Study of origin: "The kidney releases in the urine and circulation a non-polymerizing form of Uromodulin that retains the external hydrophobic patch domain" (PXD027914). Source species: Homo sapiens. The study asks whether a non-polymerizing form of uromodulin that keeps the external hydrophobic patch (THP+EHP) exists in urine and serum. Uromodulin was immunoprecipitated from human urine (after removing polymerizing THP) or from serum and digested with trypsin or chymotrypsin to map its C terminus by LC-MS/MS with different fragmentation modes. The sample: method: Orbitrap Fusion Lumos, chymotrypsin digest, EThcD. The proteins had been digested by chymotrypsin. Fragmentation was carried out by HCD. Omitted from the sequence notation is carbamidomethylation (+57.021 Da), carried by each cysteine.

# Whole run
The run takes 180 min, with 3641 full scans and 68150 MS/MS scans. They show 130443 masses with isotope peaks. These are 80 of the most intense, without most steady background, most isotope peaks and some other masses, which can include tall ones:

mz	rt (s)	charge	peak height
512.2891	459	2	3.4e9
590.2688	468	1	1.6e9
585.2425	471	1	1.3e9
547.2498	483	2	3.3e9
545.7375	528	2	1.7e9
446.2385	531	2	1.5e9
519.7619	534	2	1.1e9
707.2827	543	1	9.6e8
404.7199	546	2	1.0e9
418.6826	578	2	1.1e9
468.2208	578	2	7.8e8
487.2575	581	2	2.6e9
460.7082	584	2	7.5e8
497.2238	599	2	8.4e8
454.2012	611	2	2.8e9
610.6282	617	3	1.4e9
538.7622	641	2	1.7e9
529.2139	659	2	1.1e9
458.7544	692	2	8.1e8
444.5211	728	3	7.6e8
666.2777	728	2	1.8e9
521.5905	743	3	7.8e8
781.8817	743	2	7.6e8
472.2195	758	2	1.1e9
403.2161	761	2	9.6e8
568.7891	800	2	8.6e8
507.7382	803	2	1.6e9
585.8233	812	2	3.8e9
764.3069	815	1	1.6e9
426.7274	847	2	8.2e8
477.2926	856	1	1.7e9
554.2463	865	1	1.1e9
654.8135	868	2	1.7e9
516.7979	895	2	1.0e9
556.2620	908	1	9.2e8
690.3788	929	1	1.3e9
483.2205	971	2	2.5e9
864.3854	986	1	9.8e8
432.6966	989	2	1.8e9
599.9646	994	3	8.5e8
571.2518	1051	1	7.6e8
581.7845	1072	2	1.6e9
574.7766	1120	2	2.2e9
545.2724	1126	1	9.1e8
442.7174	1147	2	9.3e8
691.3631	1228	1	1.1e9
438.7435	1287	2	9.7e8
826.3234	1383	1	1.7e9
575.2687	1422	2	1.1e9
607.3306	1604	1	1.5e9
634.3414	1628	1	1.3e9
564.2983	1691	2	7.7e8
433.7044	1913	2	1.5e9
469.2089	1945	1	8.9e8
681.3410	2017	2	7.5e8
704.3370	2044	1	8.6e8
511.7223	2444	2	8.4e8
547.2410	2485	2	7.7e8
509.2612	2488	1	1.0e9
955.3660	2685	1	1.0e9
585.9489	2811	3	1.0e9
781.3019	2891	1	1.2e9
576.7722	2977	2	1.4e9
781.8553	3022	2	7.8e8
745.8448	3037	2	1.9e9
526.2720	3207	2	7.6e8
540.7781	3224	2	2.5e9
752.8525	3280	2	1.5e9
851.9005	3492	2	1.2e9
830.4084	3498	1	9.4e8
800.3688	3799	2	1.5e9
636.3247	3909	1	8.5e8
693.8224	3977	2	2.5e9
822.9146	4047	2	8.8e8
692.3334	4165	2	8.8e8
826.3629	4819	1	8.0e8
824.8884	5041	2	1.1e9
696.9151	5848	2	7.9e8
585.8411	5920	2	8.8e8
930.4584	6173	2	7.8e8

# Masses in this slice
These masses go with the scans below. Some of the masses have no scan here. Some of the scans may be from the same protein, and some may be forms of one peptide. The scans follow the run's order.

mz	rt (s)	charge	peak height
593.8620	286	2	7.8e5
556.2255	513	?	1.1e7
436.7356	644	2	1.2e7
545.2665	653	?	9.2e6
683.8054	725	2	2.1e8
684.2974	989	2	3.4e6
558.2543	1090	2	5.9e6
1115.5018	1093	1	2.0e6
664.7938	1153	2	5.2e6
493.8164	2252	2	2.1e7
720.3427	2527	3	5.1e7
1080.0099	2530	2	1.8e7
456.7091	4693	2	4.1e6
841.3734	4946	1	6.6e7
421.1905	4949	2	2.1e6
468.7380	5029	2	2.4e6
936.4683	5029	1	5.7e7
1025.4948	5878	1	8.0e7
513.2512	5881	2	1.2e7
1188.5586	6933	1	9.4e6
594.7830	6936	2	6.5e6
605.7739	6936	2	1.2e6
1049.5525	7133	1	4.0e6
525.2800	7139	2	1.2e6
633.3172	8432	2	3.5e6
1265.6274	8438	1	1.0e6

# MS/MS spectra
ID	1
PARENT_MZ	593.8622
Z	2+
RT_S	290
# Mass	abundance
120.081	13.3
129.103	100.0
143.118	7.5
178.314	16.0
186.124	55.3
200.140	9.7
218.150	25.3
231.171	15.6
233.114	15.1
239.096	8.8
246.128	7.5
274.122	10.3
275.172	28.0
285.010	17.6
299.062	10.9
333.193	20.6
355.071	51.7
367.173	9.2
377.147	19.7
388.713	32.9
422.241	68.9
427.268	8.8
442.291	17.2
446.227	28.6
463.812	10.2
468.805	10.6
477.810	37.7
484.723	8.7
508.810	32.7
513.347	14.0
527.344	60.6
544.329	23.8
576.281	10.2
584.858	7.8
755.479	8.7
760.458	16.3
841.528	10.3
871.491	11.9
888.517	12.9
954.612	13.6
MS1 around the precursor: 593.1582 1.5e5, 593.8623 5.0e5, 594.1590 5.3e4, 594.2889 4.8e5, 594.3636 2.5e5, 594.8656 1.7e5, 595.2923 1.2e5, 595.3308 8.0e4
Top hit: VAKQTKGKIVD
Match confidence: 99%
Explained peaks: 143.12 is a2 | 233.11 is y2 | 427.27 is b4 | 468.81 is b9-H2O^2 | 477.81 is b9^2 | 508.81 is y9^2 | 527.34 is b10^2 | 544.33 is y10^2 | 584.86 is p-H2O^2 | 760.46 is y7 | 841.53 is b8 | 871.49 is y8-NH3 | 888.52 is y8 | 954.61 is b9

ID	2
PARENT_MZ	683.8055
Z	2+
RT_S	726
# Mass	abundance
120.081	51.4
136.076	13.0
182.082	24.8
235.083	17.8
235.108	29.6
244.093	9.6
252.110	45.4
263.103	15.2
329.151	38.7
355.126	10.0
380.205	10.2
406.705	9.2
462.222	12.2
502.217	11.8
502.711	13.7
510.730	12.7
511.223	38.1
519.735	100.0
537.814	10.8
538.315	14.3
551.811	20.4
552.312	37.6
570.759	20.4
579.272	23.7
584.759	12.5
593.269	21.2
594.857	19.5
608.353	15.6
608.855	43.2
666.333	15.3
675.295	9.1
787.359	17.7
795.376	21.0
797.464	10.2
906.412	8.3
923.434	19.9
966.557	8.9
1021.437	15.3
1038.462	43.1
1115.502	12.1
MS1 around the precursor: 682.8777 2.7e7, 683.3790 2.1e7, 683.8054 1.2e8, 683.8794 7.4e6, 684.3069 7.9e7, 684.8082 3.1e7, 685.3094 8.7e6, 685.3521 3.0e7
Top hit: NHKGTQEQDFY
Match confidence: 99%
Explained peaks: 120.08 is Imm-F | 136.08 is Imm-Y | 182.08 is y1 | 235.08 is b2-NH3 | 235.11 is DF-CO internal | 244.09 is QD internal | 252.11 is b2 | 263.10 is DF internal | 329.15 is y2 | 380.21 is b3 | 462.22 is b8^2 | 510.73 is b9-H2O^2 | 511.22 is b9-NH3^2 | 519.74 is b9^2 | 584.76 is b10-NH3^2 | 593.27 is b10^2 | 666.33 is b6 | 675.30 is p-NH3^2 | 795.38 is b7 | 906.41 is b8-NH3 | 923.43 is b8 | 1021.44 is b9-NH3 | 1038.46 is b9 | 1115.50 is y9

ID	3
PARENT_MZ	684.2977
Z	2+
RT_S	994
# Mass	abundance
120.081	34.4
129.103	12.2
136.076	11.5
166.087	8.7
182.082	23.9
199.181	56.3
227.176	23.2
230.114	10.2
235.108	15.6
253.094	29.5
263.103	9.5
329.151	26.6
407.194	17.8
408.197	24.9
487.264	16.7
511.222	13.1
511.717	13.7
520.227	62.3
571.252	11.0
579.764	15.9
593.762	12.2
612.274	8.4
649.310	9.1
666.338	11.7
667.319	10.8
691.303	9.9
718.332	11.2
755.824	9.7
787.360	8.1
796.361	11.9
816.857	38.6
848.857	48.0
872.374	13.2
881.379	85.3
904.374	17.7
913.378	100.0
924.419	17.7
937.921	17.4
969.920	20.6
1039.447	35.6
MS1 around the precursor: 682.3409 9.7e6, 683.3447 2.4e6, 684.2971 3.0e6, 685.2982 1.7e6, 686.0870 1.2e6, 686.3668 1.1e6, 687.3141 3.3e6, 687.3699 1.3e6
Against scan 2, this peptide measures about 0.98 Da heavier. The peaks in common include that scan's y1 and y2. Moved by the same mass: scan 2's b2 to 253.09, b6 to 667.32, b7 to 796.36, b8 to 924.42, b9 to 1039.45.
Top hit: N[Deamidated]HKGTQEQDFY
Match confidence: 98%
Explained peaks: 120.08 is Imm-F | 136.08 is Imm-Y | 182.08 is y1 | 253.09 is b2 | 329.15 is y2 | 511.22 is b9-H2O^2 | 511.72 is b9-NH3^2 | 520.23 is b9^2 | 593.76 is b10^2 | 649.31 is b6-H2O | 667.32 is b6 | 796.36 is b7 | 924.42 is b8 | 1039.45 is b9

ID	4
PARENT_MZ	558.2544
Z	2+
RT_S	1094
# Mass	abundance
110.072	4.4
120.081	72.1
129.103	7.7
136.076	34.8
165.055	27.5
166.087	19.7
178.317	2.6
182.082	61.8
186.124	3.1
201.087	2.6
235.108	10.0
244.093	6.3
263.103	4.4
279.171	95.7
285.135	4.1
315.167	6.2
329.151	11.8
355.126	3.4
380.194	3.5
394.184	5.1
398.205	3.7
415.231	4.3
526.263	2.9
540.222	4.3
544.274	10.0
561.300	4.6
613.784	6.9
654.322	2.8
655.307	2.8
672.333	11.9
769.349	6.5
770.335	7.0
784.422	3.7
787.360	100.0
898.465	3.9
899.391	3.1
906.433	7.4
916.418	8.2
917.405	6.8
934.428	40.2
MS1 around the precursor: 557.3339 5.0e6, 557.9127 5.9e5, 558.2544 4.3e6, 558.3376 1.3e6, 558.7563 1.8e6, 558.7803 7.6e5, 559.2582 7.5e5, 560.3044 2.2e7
Compared with scan 2, this peptide measures about 251.10 Da lighter. Shared peaks include scan 2's y1 and y2. Shifted by that mass, divided by the ion's charge: scan 2's b6 to 415.23 (b4 here), b7 to 544.27 (b5 here), b8 to 672.33 (b6 here), b9 to 787.36 (b7 here), b9^2 to 394.18 (b7^2 here).
Top hit: KGTQEQDFY
Match confidence: 99%
Explained peaks: 120.08 is Imm-F | 136.08 is Imm-Y | 182.08 is y1 | 186.12 is b2 | 235.11 is DF-CO internal | 244.09 is QD internal | 263.10 is DF internal | 329.15 is y2 | 394.18 is b7^2 | 398.21 is b4-NH3 | 415.23 is b4 | 526.26 is b5-H2O | 544.27 is b5 | 654.32 is b6-H2O | 655.31 is b6-NH3 | 672.33 is b6 | 769.35 is b7-H2O | 770.34 is b7-NH3 | 787.36 is b7 | 906.43 is a8 | 916.42 is b8-H2O | 917.41 is b8-NH3 | 934.43 is b8

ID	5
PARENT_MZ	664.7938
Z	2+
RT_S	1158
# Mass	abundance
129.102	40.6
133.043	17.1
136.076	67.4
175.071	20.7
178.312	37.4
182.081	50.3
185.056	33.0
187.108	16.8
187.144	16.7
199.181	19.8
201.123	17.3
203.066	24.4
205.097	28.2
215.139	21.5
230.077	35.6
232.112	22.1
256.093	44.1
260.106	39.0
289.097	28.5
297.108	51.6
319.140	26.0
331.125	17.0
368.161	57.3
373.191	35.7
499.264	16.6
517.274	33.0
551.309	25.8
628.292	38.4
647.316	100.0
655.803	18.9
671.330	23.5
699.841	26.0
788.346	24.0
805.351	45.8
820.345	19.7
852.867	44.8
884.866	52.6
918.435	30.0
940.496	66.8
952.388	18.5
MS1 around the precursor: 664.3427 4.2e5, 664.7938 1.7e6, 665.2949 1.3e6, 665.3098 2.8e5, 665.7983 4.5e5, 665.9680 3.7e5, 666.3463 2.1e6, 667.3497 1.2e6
Top hit: DSAGAM[Oxidation]KQINDY
Match confidence: 99%
Explained peaks: 136.08 is Imm-Y | 175.07 is a2 | 182.08 is y1 | 185.06 is b2-H2O | 203.07 is b2 | 256.09 is b3-H2O | 297.11 is y2 | 331.13 is b4 | 805.35 is b8 | 918.44 is b9

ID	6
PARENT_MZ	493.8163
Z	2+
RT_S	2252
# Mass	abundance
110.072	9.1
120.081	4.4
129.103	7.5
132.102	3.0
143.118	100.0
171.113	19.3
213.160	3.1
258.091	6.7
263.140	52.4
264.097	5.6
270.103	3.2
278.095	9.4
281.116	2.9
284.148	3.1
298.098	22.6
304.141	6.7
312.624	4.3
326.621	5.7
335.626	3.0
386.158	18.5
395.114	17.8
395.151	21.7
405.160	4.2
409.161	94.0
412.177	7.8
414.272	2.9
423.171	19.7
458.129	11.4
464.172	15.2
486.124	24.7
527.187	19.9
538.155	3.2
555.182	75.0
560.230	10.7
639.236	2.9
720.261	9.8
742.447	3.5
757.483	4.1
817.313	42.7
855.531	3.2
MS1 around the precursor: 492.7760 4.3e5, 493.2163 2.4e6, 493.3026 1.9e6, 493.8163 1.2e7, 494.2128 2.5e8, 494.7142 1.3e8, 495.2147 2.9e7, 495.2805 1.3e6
Top hit: no reliable match

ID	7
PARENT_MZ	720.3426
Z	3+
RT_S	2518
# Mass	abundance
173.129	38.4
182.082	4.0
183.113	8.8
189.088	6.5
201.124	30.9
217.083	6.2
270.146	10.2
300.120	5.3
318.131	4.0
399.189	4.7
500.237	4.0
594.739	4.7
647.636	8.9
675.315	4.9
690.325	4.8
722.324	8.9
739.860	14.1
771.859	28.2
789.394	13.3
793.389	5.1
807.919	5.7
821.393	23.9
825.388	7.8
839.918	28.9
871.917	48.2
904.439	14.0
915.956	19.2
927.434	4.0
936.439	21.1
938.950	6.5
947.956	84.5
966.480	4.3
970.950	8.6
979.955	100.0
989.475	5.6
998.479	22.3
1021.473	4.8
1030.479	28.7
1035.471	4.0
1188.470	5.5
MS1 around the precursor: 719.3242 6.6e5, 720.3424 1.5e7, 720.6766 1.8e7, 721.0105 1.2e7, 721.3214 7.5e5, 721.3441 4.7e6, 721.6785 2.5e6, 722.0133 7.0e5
Top hit: VTSETVVRVPM[Oxidation]M[Oxidation]SREDQY
Match confidence: 99%
Explained peaks: 173.13 is a2 | 182.08 is y1 | 183.11 is b2-H2O | 189.09 is TS internal | 201.12 is b2 | 217.08 is SE internal | 270.15 is b3-H2O | 300.12 is TSE-H2O internal | 318.13 is TSE internal | 399.19 is b4-H2O | 500.24 is b5-H2O | 594.74 is y9^2 | 690.33 is y11-CH4SO^2 | 722.32 is y11^2 | 739.86 is y12-CH4SO^2 | 771.86 is y12^2 | 789.39 is y13-CH4SO^2 | 821.39 is y13^2 | 839.92 is y14-CH4SO^2 | 871.92 is y14^2 | 904.44 is y15-CH4SO^2 | 927.43 is y15-H2O^2 | 936.44 is y15^2 | 947.96 is y16-CH4SO^2 | 970.95 is y16-H2O^2 | 979.96 is y16^2 | 989.48 is b17^2 | 998.48 is y17-CH4SO^2 | 1021.47 is y17-H2O^2 | 1030.48 is y17^2 | 1188.47 is y9

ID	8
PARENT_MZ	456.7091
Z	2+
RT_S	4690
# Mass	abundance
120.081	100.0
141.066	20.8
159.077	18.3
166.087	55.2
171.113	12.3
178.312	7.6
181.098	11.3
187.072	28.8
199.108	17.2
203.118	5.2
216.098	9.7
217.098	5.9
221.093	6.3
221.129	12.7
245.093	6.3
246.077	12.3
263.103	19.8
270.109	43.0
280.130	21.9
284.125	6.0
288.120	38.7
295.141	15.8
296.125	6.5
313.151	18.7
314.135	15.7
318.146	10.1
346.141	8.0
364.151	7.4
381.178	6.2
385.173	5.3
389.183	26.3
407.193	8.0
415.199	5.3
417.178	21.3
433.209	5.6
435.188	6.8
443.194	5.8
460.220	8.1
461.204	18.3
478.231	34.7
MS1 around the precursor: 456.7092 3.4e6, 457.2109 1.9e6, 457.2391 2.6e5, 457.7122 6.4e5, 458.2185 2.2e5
Top hit: ADTFPTNF
Match confidence: 99%
Explained peaks: 120.08 is Imm-F | 159.08 is a2 | 166.09 is y1 | 171.11 is PT-CO internal | 181.10 is PT-H2O internal | 187.07 is b2 | 199.11 is PT internal | 216.10 is TN internal | 263.10 is y2-NH3 | 270.11 is b3-H2O | 280.13 is y2 | 288.12 is b3 | 295.14 is PTN-H2O internal | 313.15 is PTN internal | 364.15 is y3-NH3 | 381.18 is y3 | 407.19 is a4 | 417.18 is b4-H2O | 435.19 is b4 | 460.22 is y4-H2O | 461.20 is y4-NH3 | 478.23 is y4

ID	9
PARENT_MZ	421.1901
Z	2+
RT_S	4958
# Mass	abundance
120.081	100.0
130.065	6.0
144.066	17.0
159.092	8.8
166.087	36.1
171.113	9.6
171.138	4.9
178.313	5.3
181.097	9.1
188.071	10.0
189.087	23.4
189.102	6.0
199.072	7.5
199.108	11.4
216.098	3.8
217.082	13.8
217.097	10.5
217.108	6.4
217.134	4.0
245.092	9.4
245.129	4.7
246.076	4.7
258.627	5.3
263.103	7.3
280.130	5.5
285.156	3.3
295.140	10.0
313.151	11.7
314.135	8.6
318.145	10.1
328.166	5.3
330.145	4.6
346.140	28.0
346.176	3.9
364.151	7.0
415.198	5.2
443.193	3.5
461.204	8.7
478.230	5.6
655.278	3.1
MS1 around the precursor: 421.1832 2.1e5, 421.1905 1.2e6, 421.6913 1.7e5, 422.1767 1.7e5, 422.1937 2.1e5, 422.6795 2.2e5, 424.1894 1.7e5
Compared with scan 8, the neutral mass is about 71.04 Da lighter. Shared peaks include scan 8's y1, y2 and y4. Shifted by that mass: scan 8's b3 to 217.08 (b2 here), b4 to 364.15 (b3 here).
Top hit: DTFPTNF
Match confidence: 99%
Explained peaks: 120.08 is Imm-F | 166.09 is y1 | 171.11 is PT-CO internal | 181.10 is PT-H2O internal | 189.09 is a2 | 199.07 is b2-H2O | 199.11 is PT internal | 216.10 is TN internal | 217.08 is b2 | 217.13 is FP-CO internal | 245.13 is FP internal | 263.10 is y2-NH3 | 280.13 is y2 | 295.14 is PTN-H2O internal | 313.15 is PTN internal | 328.17 is TFP-H2O internal | 346.14 is b3-H2O | 346.18 is TFP internal | 364.15 is b3 | 443.19 is b4-H2O | 461.20 is b4 | 478.23 is y4

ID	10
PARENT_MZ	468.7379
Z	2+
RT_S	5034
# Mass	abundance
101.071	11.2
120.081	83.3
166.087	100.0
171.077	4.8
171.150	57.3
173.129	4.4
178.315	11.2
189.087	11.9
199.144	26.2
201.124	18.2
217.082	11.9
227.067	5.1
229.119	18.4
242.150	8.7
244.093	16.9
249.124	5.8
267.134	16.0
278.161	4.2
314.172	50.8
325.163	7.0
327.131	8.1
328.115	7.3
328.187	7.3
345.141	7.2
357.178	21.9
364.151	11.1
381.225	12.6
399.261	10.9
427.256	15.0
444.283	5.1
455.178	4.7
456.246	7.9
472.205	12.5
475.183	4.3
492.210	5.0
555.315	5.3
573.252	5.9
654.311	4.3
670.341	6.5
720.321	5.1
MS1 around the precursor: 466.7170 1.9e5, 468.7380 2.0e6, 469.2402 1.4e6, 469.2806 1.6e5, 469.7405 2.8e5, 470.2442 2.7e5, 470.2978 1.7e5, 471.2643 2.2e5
Top hit: VVDLQDTF
Match confidence: 99%
Explained peaks: 101.07 is Imm-Q | 120.08 is Imm-F | 166.09 is y1 | 171.15 is a2 | 189.09 is DT-CO internal | 199.14 is b2 | 201.12 is DL-CO internal | 217.08 is DT internal | 229.12 is DL internal | 242.15 is LQ internal | 244.09 is QD internal | 249.12 is y2-H2O | 267.13 is y2 | 314.17 is b3 | 327.13 is QDT-H2O internal | 328.19 is VDL internal | 345.14 is QDT internal | 357.18 is DLQ internal | 364.15 is y3-H2O | 399.26 is a4 | 427.26 is b4 | 456.25 is VDLQ internal | 472.21 is DLQD internal | 492.21 is y4-H2O | 555.32 is b5 | 670.34 is b6 | 720.32 is y6-H2O

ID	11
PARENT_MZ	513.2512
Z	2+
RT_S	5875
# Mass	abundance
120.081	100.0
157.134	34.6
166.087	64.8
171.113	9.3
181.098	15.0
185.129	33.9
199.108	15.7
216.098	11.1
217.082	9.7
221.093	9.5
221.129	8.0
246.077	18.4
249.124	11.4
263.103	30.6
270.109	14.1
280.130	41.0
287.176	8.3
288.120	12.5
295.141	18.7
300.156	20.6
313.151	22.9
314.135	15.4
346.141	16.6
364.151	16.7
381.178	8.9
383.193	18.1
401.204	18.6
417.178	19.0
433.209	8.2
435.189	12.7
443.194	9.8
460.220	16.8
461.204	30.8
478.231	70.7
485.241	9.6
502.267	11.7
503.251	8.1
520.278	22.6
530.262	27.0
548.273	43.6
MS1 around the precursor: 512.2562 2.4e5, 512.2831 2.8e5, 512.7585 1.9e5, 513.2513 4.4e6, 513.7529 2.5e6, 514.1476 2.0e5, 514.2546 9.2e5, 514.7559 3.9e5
Against scan 8, this peptide measures about 113.08 Da heavier. Shared peaks include scan 8's y1, y2, y3 and y4. Shifted by that mass: that scan's b2 to 300.16 (b3 here), b3 to 401.20 (b4 here), b4 to 548.27 (b5 here).
Top hit: LADTFPTNF
Match confidence: 99%
Explained peaks: 120.08 is Imm-F | 157.13 is a2 | 166.09 is y1 | 171.11 is PT-CO internal | 181.10 is PT-H2O internal | 185.13 is b2 | 199.11 is PT internal | 216.10 is TN internal | 217.08 is DT internal | 221.13 is TF-CO internal | 249.12 is TF internal | 263.10 is y2-NH3 | 270.11 is ADT-H2O internal | 280.13 is y2 | 288.12 is ADT internal | 295.14 is PTN-H2O internal | 300.16 is b3 | 313.15 is PTN internal | 364.15 is y3-NH3 | 381.18 is y3 | 383.19 is b4-H2O | 401.20 is b4 | 435.19 is ADTF internal | 460.22 is y4-H2O | 461.20 is y4-NH3 | 478.23 is y4 | 520.28 is a5 | 530.26 is b5-H2O | 548.27 is b5

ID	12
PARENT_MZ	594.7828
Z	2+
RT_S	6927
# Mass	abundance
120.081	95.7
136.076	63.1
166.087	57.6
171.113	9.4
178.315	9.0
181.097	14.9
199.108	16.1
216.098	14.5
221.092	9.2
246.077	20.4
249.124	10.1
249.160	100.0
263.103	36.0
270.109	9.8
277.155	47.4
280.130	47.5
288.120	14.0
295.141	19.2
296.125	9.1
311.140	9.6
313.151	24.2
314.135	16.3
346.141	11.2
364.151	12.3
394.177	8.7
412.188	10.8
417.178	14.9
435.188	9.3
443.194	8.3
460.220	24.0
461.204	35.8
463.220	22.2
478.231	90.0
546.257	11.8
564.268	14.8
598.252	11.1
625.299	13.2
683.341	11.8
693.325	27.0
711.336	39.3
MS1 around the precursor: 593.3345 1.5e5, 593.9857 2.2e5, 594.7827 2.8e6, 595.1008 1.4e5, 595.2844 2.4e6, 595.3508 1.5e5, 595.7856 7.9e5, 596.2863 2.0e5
Relative to scan 11, this peptide measures about 163.06 Da heavier. The peaks in common include scan 11's y1, y2 and y4. Moved by the same mass: scan 11's b3 to 463.22 (b4 here), b4 to 564.27 (b5 here), b5 to 711.34 (b6 here).
Top hit: YLADTFPTNF
Match confidence: 99%
Explained peaks: 120.08 is Imm-F | 136.08 is Imm-Y | 166.09 is y1 | 171.11 is PT-CO internal | 181.10 is PT-H2O internal | 199.11 is PT internal | 216.10 is TN internal | 249.12 is TF internal | 249.16 is a2 | 263.10 is y2-NH3 | 270.11 is ADT-H2O internal | 277.16 is b2 | 280.13 is y2 | 288.12 is ADT internal | 295.14 is PTN-H2O internal | 313.15 is PTN internal | 364.15 is y3-NH3 | 435.19 is ADTF internal | 460.22 is y4-H2O | 461.20 is y4-NH3 | 463.22 is b4 | 478.23 is y4 | 546.26 is b5-H2O | 564.27 is b5 | 625.30 is y5 | 683.34 is a6 | 693.33 is b6-H2O | 711.34 is b6

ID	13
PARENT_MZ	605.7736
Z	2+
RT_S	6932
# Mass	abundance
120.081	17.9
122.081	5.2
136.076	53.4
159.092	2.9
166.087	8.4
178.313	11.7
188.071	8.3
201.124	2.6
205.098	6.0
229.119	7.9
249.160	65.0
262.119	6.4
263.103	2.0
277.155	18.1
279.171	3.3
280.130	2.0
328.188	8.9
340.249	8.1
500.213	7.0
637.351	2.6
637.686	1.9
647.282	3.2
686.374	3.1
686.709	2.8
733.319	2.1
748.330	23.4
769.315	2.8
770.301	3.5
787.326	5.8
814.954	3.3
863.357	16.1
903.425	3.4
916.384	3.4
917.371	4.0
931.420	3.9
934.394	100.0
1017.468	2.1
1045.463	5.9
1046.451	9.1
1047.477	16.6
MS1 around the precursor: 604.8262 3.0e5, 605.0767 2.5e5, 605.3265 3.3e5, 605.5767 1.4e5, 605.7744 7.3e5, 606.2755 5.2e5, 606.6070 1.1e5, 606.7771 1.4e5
Top hit: unknown

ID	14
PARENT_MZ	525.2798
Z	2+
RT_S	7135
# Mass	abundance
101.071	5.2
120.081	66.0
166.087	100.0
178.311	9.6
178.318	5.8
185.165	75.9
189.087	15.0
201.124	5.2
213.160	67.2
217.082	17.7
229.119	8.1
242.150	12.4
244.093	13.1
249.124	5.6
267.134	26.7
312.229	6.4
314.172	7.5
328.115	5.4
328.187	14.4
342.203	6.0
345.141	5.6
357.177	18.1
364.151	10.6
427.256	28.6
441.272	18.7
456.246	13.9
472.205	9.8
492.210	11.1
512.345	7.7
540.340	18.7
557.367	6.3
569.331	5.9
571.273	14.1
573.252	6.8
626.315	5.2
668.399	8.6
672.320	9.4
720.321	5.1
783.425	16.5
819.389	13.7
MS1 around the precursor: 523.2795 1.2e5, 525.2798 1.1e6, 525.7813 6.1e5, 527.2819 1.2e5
Relative to scan 10, the neutral mass is about 113.08 Da heavier. Shared peaks include scan 10's y1 and y2. Moved by the same mass: scan 10's b2 to 312.23 (b3 here), b3 to 427.26 (b4 here), b4 to 540.34 (b5 here), b5 to 668.40 (b6 here), b6 to 783.43 (b7 here).
Top hit: LVVDLQDTF
Match confidence: 99%
Explained peaks: 101.07 is Imm-Q | 120.08 is Imm-F | 166.09 is y1 | 185.17 is a2 | 189.09 is DT-CO internal | 201.12 is DL-CO internal | 213.16 is b2 | 217.08 is DT internal | 229.12 is DL internal | 242.15 is LQ internal | 244.09 is QD internal | 249.12 is y2-H2O | 267.13 is y2 | 312.23 is b3 | 314.17 is VVD internal | 328.19 is VDL internal | 345.14 is QDT internal | 357.18 is DLQ internal | 364.15 is y3-H2O | 427.26 is b4 | 456.25 is VDLQ internal | 472.21 is DLQD internal | 492.21 is y4-H2O | 512.35 is a5 | 540.34 is b5 | 668.40 is b6 | 720.32 is y6-H2O | 783.43 is b7 | 819.39 is y7-H2O

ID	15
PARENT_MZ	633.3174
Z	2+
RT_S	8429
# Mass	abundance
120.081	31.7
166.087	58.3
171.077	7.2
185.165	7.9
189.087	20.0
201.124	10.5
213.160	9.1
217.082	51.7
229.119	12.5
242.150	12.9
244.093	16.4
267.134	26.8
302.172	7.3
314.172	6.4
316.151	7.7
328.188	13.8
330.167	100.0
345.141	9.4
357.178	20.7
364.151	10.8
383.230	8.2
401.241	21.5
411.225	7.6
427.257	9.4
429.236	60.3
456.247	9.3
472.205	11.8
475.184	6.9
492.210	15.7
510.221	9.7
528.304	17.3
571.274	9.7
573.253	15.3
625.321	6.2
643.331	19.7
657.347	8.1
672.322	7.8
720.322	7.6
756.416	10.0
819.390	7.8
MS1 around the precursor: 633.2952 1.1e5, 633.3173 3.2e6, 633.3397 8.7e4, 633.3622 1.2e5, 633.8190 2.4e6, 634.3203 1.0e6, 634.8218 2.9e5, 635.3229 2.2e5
Against scan 14, this peptide measures about 216.08 Da heavier. Shared peaks include that scan's y1 and y2. Moved by the same mass: scan 14's b2 to 429.24 (b4 here), b3 to 528.30 (b5 here), b4 to 643.33 (b6 here), b5 to 756.42 (b7 here).
Top hit: TDLVVDLQDTF
Match confidence: 99%
Explained peaks: 120.08 is Imm-F | 166.09 is y1 | 185.17 is LV-CO internal | 189.09 is a2 | 201.12 is DL-CO internal | 213.16 is LV internal | 217.08 is b2 | 229.12 is DL internal | 242.15 is LQ internal | 244.09 is QD internal | 267.13 is y2 | 302.17 is a3 | 314.17 is VVD internal | 328.19 is DLV internal | 330.17 is b3 | 345.14 is QDT internal | 357.18 is DLQ internal | 364.15 is y3-H2O | 401.24 is a4 | 411.23 is b4-H2O | 427.26 is DLVV internal | 429.24 is b4 | 456.25 is VDLQ internal | 472.21 is DLQD internal | 492.21 is y4-H2O | 510.22 is y4 | 528.30 is b5 | 625.32 is b6-H2O | 643.33 is b6 | 720.32 is y6-H2O | 756.42 is b7 | 819.39 is y7-H2O

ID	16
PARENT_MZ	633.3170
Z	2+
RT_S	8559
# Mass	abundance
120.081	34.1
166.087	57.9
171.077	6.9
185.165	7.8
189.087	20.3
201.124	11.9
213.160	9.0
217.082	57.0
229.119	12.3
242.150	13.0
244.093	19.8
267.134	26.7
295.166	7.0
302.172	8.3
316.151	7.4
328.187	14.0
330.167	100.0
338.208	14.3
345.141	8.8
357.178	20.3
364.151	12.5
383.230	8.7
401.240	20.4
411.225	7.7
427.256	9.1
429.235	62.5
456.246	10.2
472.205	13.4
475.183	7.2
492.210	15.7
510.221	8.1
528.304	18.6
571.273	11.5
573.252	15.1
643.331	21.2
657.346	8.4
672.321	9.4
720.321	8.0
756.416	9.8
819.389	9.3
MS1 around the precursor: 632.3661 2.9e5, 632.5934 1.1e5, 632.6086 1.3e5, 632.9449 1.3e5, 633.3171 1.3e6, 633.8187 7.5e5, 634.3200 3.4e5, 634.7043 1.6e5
Same precursor as scan 15, but 2 min later. Shared peaks include that scan's b3, b4, b5, b6, b7, y1, y2 and y4.
Top hit: TDLVVDLQDTF
Match confidence: 99%
Explained peaks: 120.08 is Imm-F | 166.09 is y1 | 185.17 is LV-CO internal | 189.09 is a2 | 201.12 is DL-CO internal | 213.16 is LV internal | 217.08 is b2 | 229.12 is DL internal | 242.15 is LQ internal | 244.09 is QD internal | 267.13 is y2 | 302.17 is a3 | 328.19 is DLV internal | 330.17 is b3 | 345.14 is QDT internal | 357.18 is DLQ internal | 364.15 is y3-H2O | 401.24 is a4 | 411.23 is b4-H2O | 427.26 is DLVV internal | 429.24 is b4 | 456.25 is VDLQ internal | 472.21 is DLQD internal | 492.21 is y4-H2O | 510.22 is y4 | 528.30 is b5 | 643.33 is b6 | 720.32 is y6-H2O | 756.42 is b7 | 819.39 is y7-H2O

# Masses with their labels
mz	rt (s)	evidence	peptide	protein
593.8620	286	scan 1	VAKQTKGKIVD	SERPINA5
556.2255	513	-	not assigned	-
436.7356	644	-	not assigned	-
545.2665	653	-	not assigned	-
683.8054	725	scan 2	NHKGTQEQDFY	SERPINA5
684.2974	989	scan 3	N[Deamidated]HKGTQEQDFY	SERPINA5
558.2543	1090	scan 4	KGTQEQDFY	SERPINA5
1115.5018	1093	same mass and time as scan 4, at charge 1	KGTQEQDFY	SERPINA5
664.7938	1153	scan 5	DSAGAM[Oxidation]KQINDY	SERPINA5
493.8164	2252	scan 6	not assigned	-
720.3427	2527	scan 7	VTSETVVRVPM[Oxidation]M[Oxidation]SREDQY	SERPINA5
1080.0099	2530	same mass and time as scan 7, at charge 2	VTSETVVRVPM[Oxidation]M[Oxidation]SREDQY	SERPINA5
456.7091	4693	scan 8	ADTFPTNF	SERPINA5
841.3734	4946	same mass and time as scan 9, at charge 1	DTFPTNF	SERPINA5
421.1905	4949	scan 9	DTFPTNF	SERPINA5
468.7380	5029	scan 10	VVDLQDTF	SERPINA5
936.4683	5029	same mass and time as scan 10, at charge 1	VVDLQDTF	SERPINA5
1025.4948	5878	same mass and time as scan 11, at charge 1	LADTFPTNF	SERPINA5
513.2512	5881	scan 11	LADTFPTNF	SERPINA5
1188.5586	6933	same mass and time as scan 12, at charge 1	YLADTFPTNF	SERPINA5
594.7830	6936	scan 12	YLADTFPTNF	SERPINA5
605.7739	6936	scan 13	not assigned	-
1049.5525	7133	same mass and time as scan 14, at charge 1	LVVDLQDTF	SERPINA5
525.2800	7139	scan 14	LVVDLQDTF	SERPINA5
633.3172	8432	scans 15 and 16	TDLVVDLQDTF	SERPINA5
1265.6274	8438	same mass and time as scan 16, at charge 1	TDLVVDLQDTF	SERPINA5

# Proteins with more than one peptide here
- Scans 1, 2, 3, 4, 5, 7, 8, 9, 10, 11, 12, 14, 15 and 16: 12 peptides of Plasma serine protease inhibitor (SERPINA5, P05154). These scans cover residues 135-145, 153-162, 164-186 and 214-242 of its 406 residues.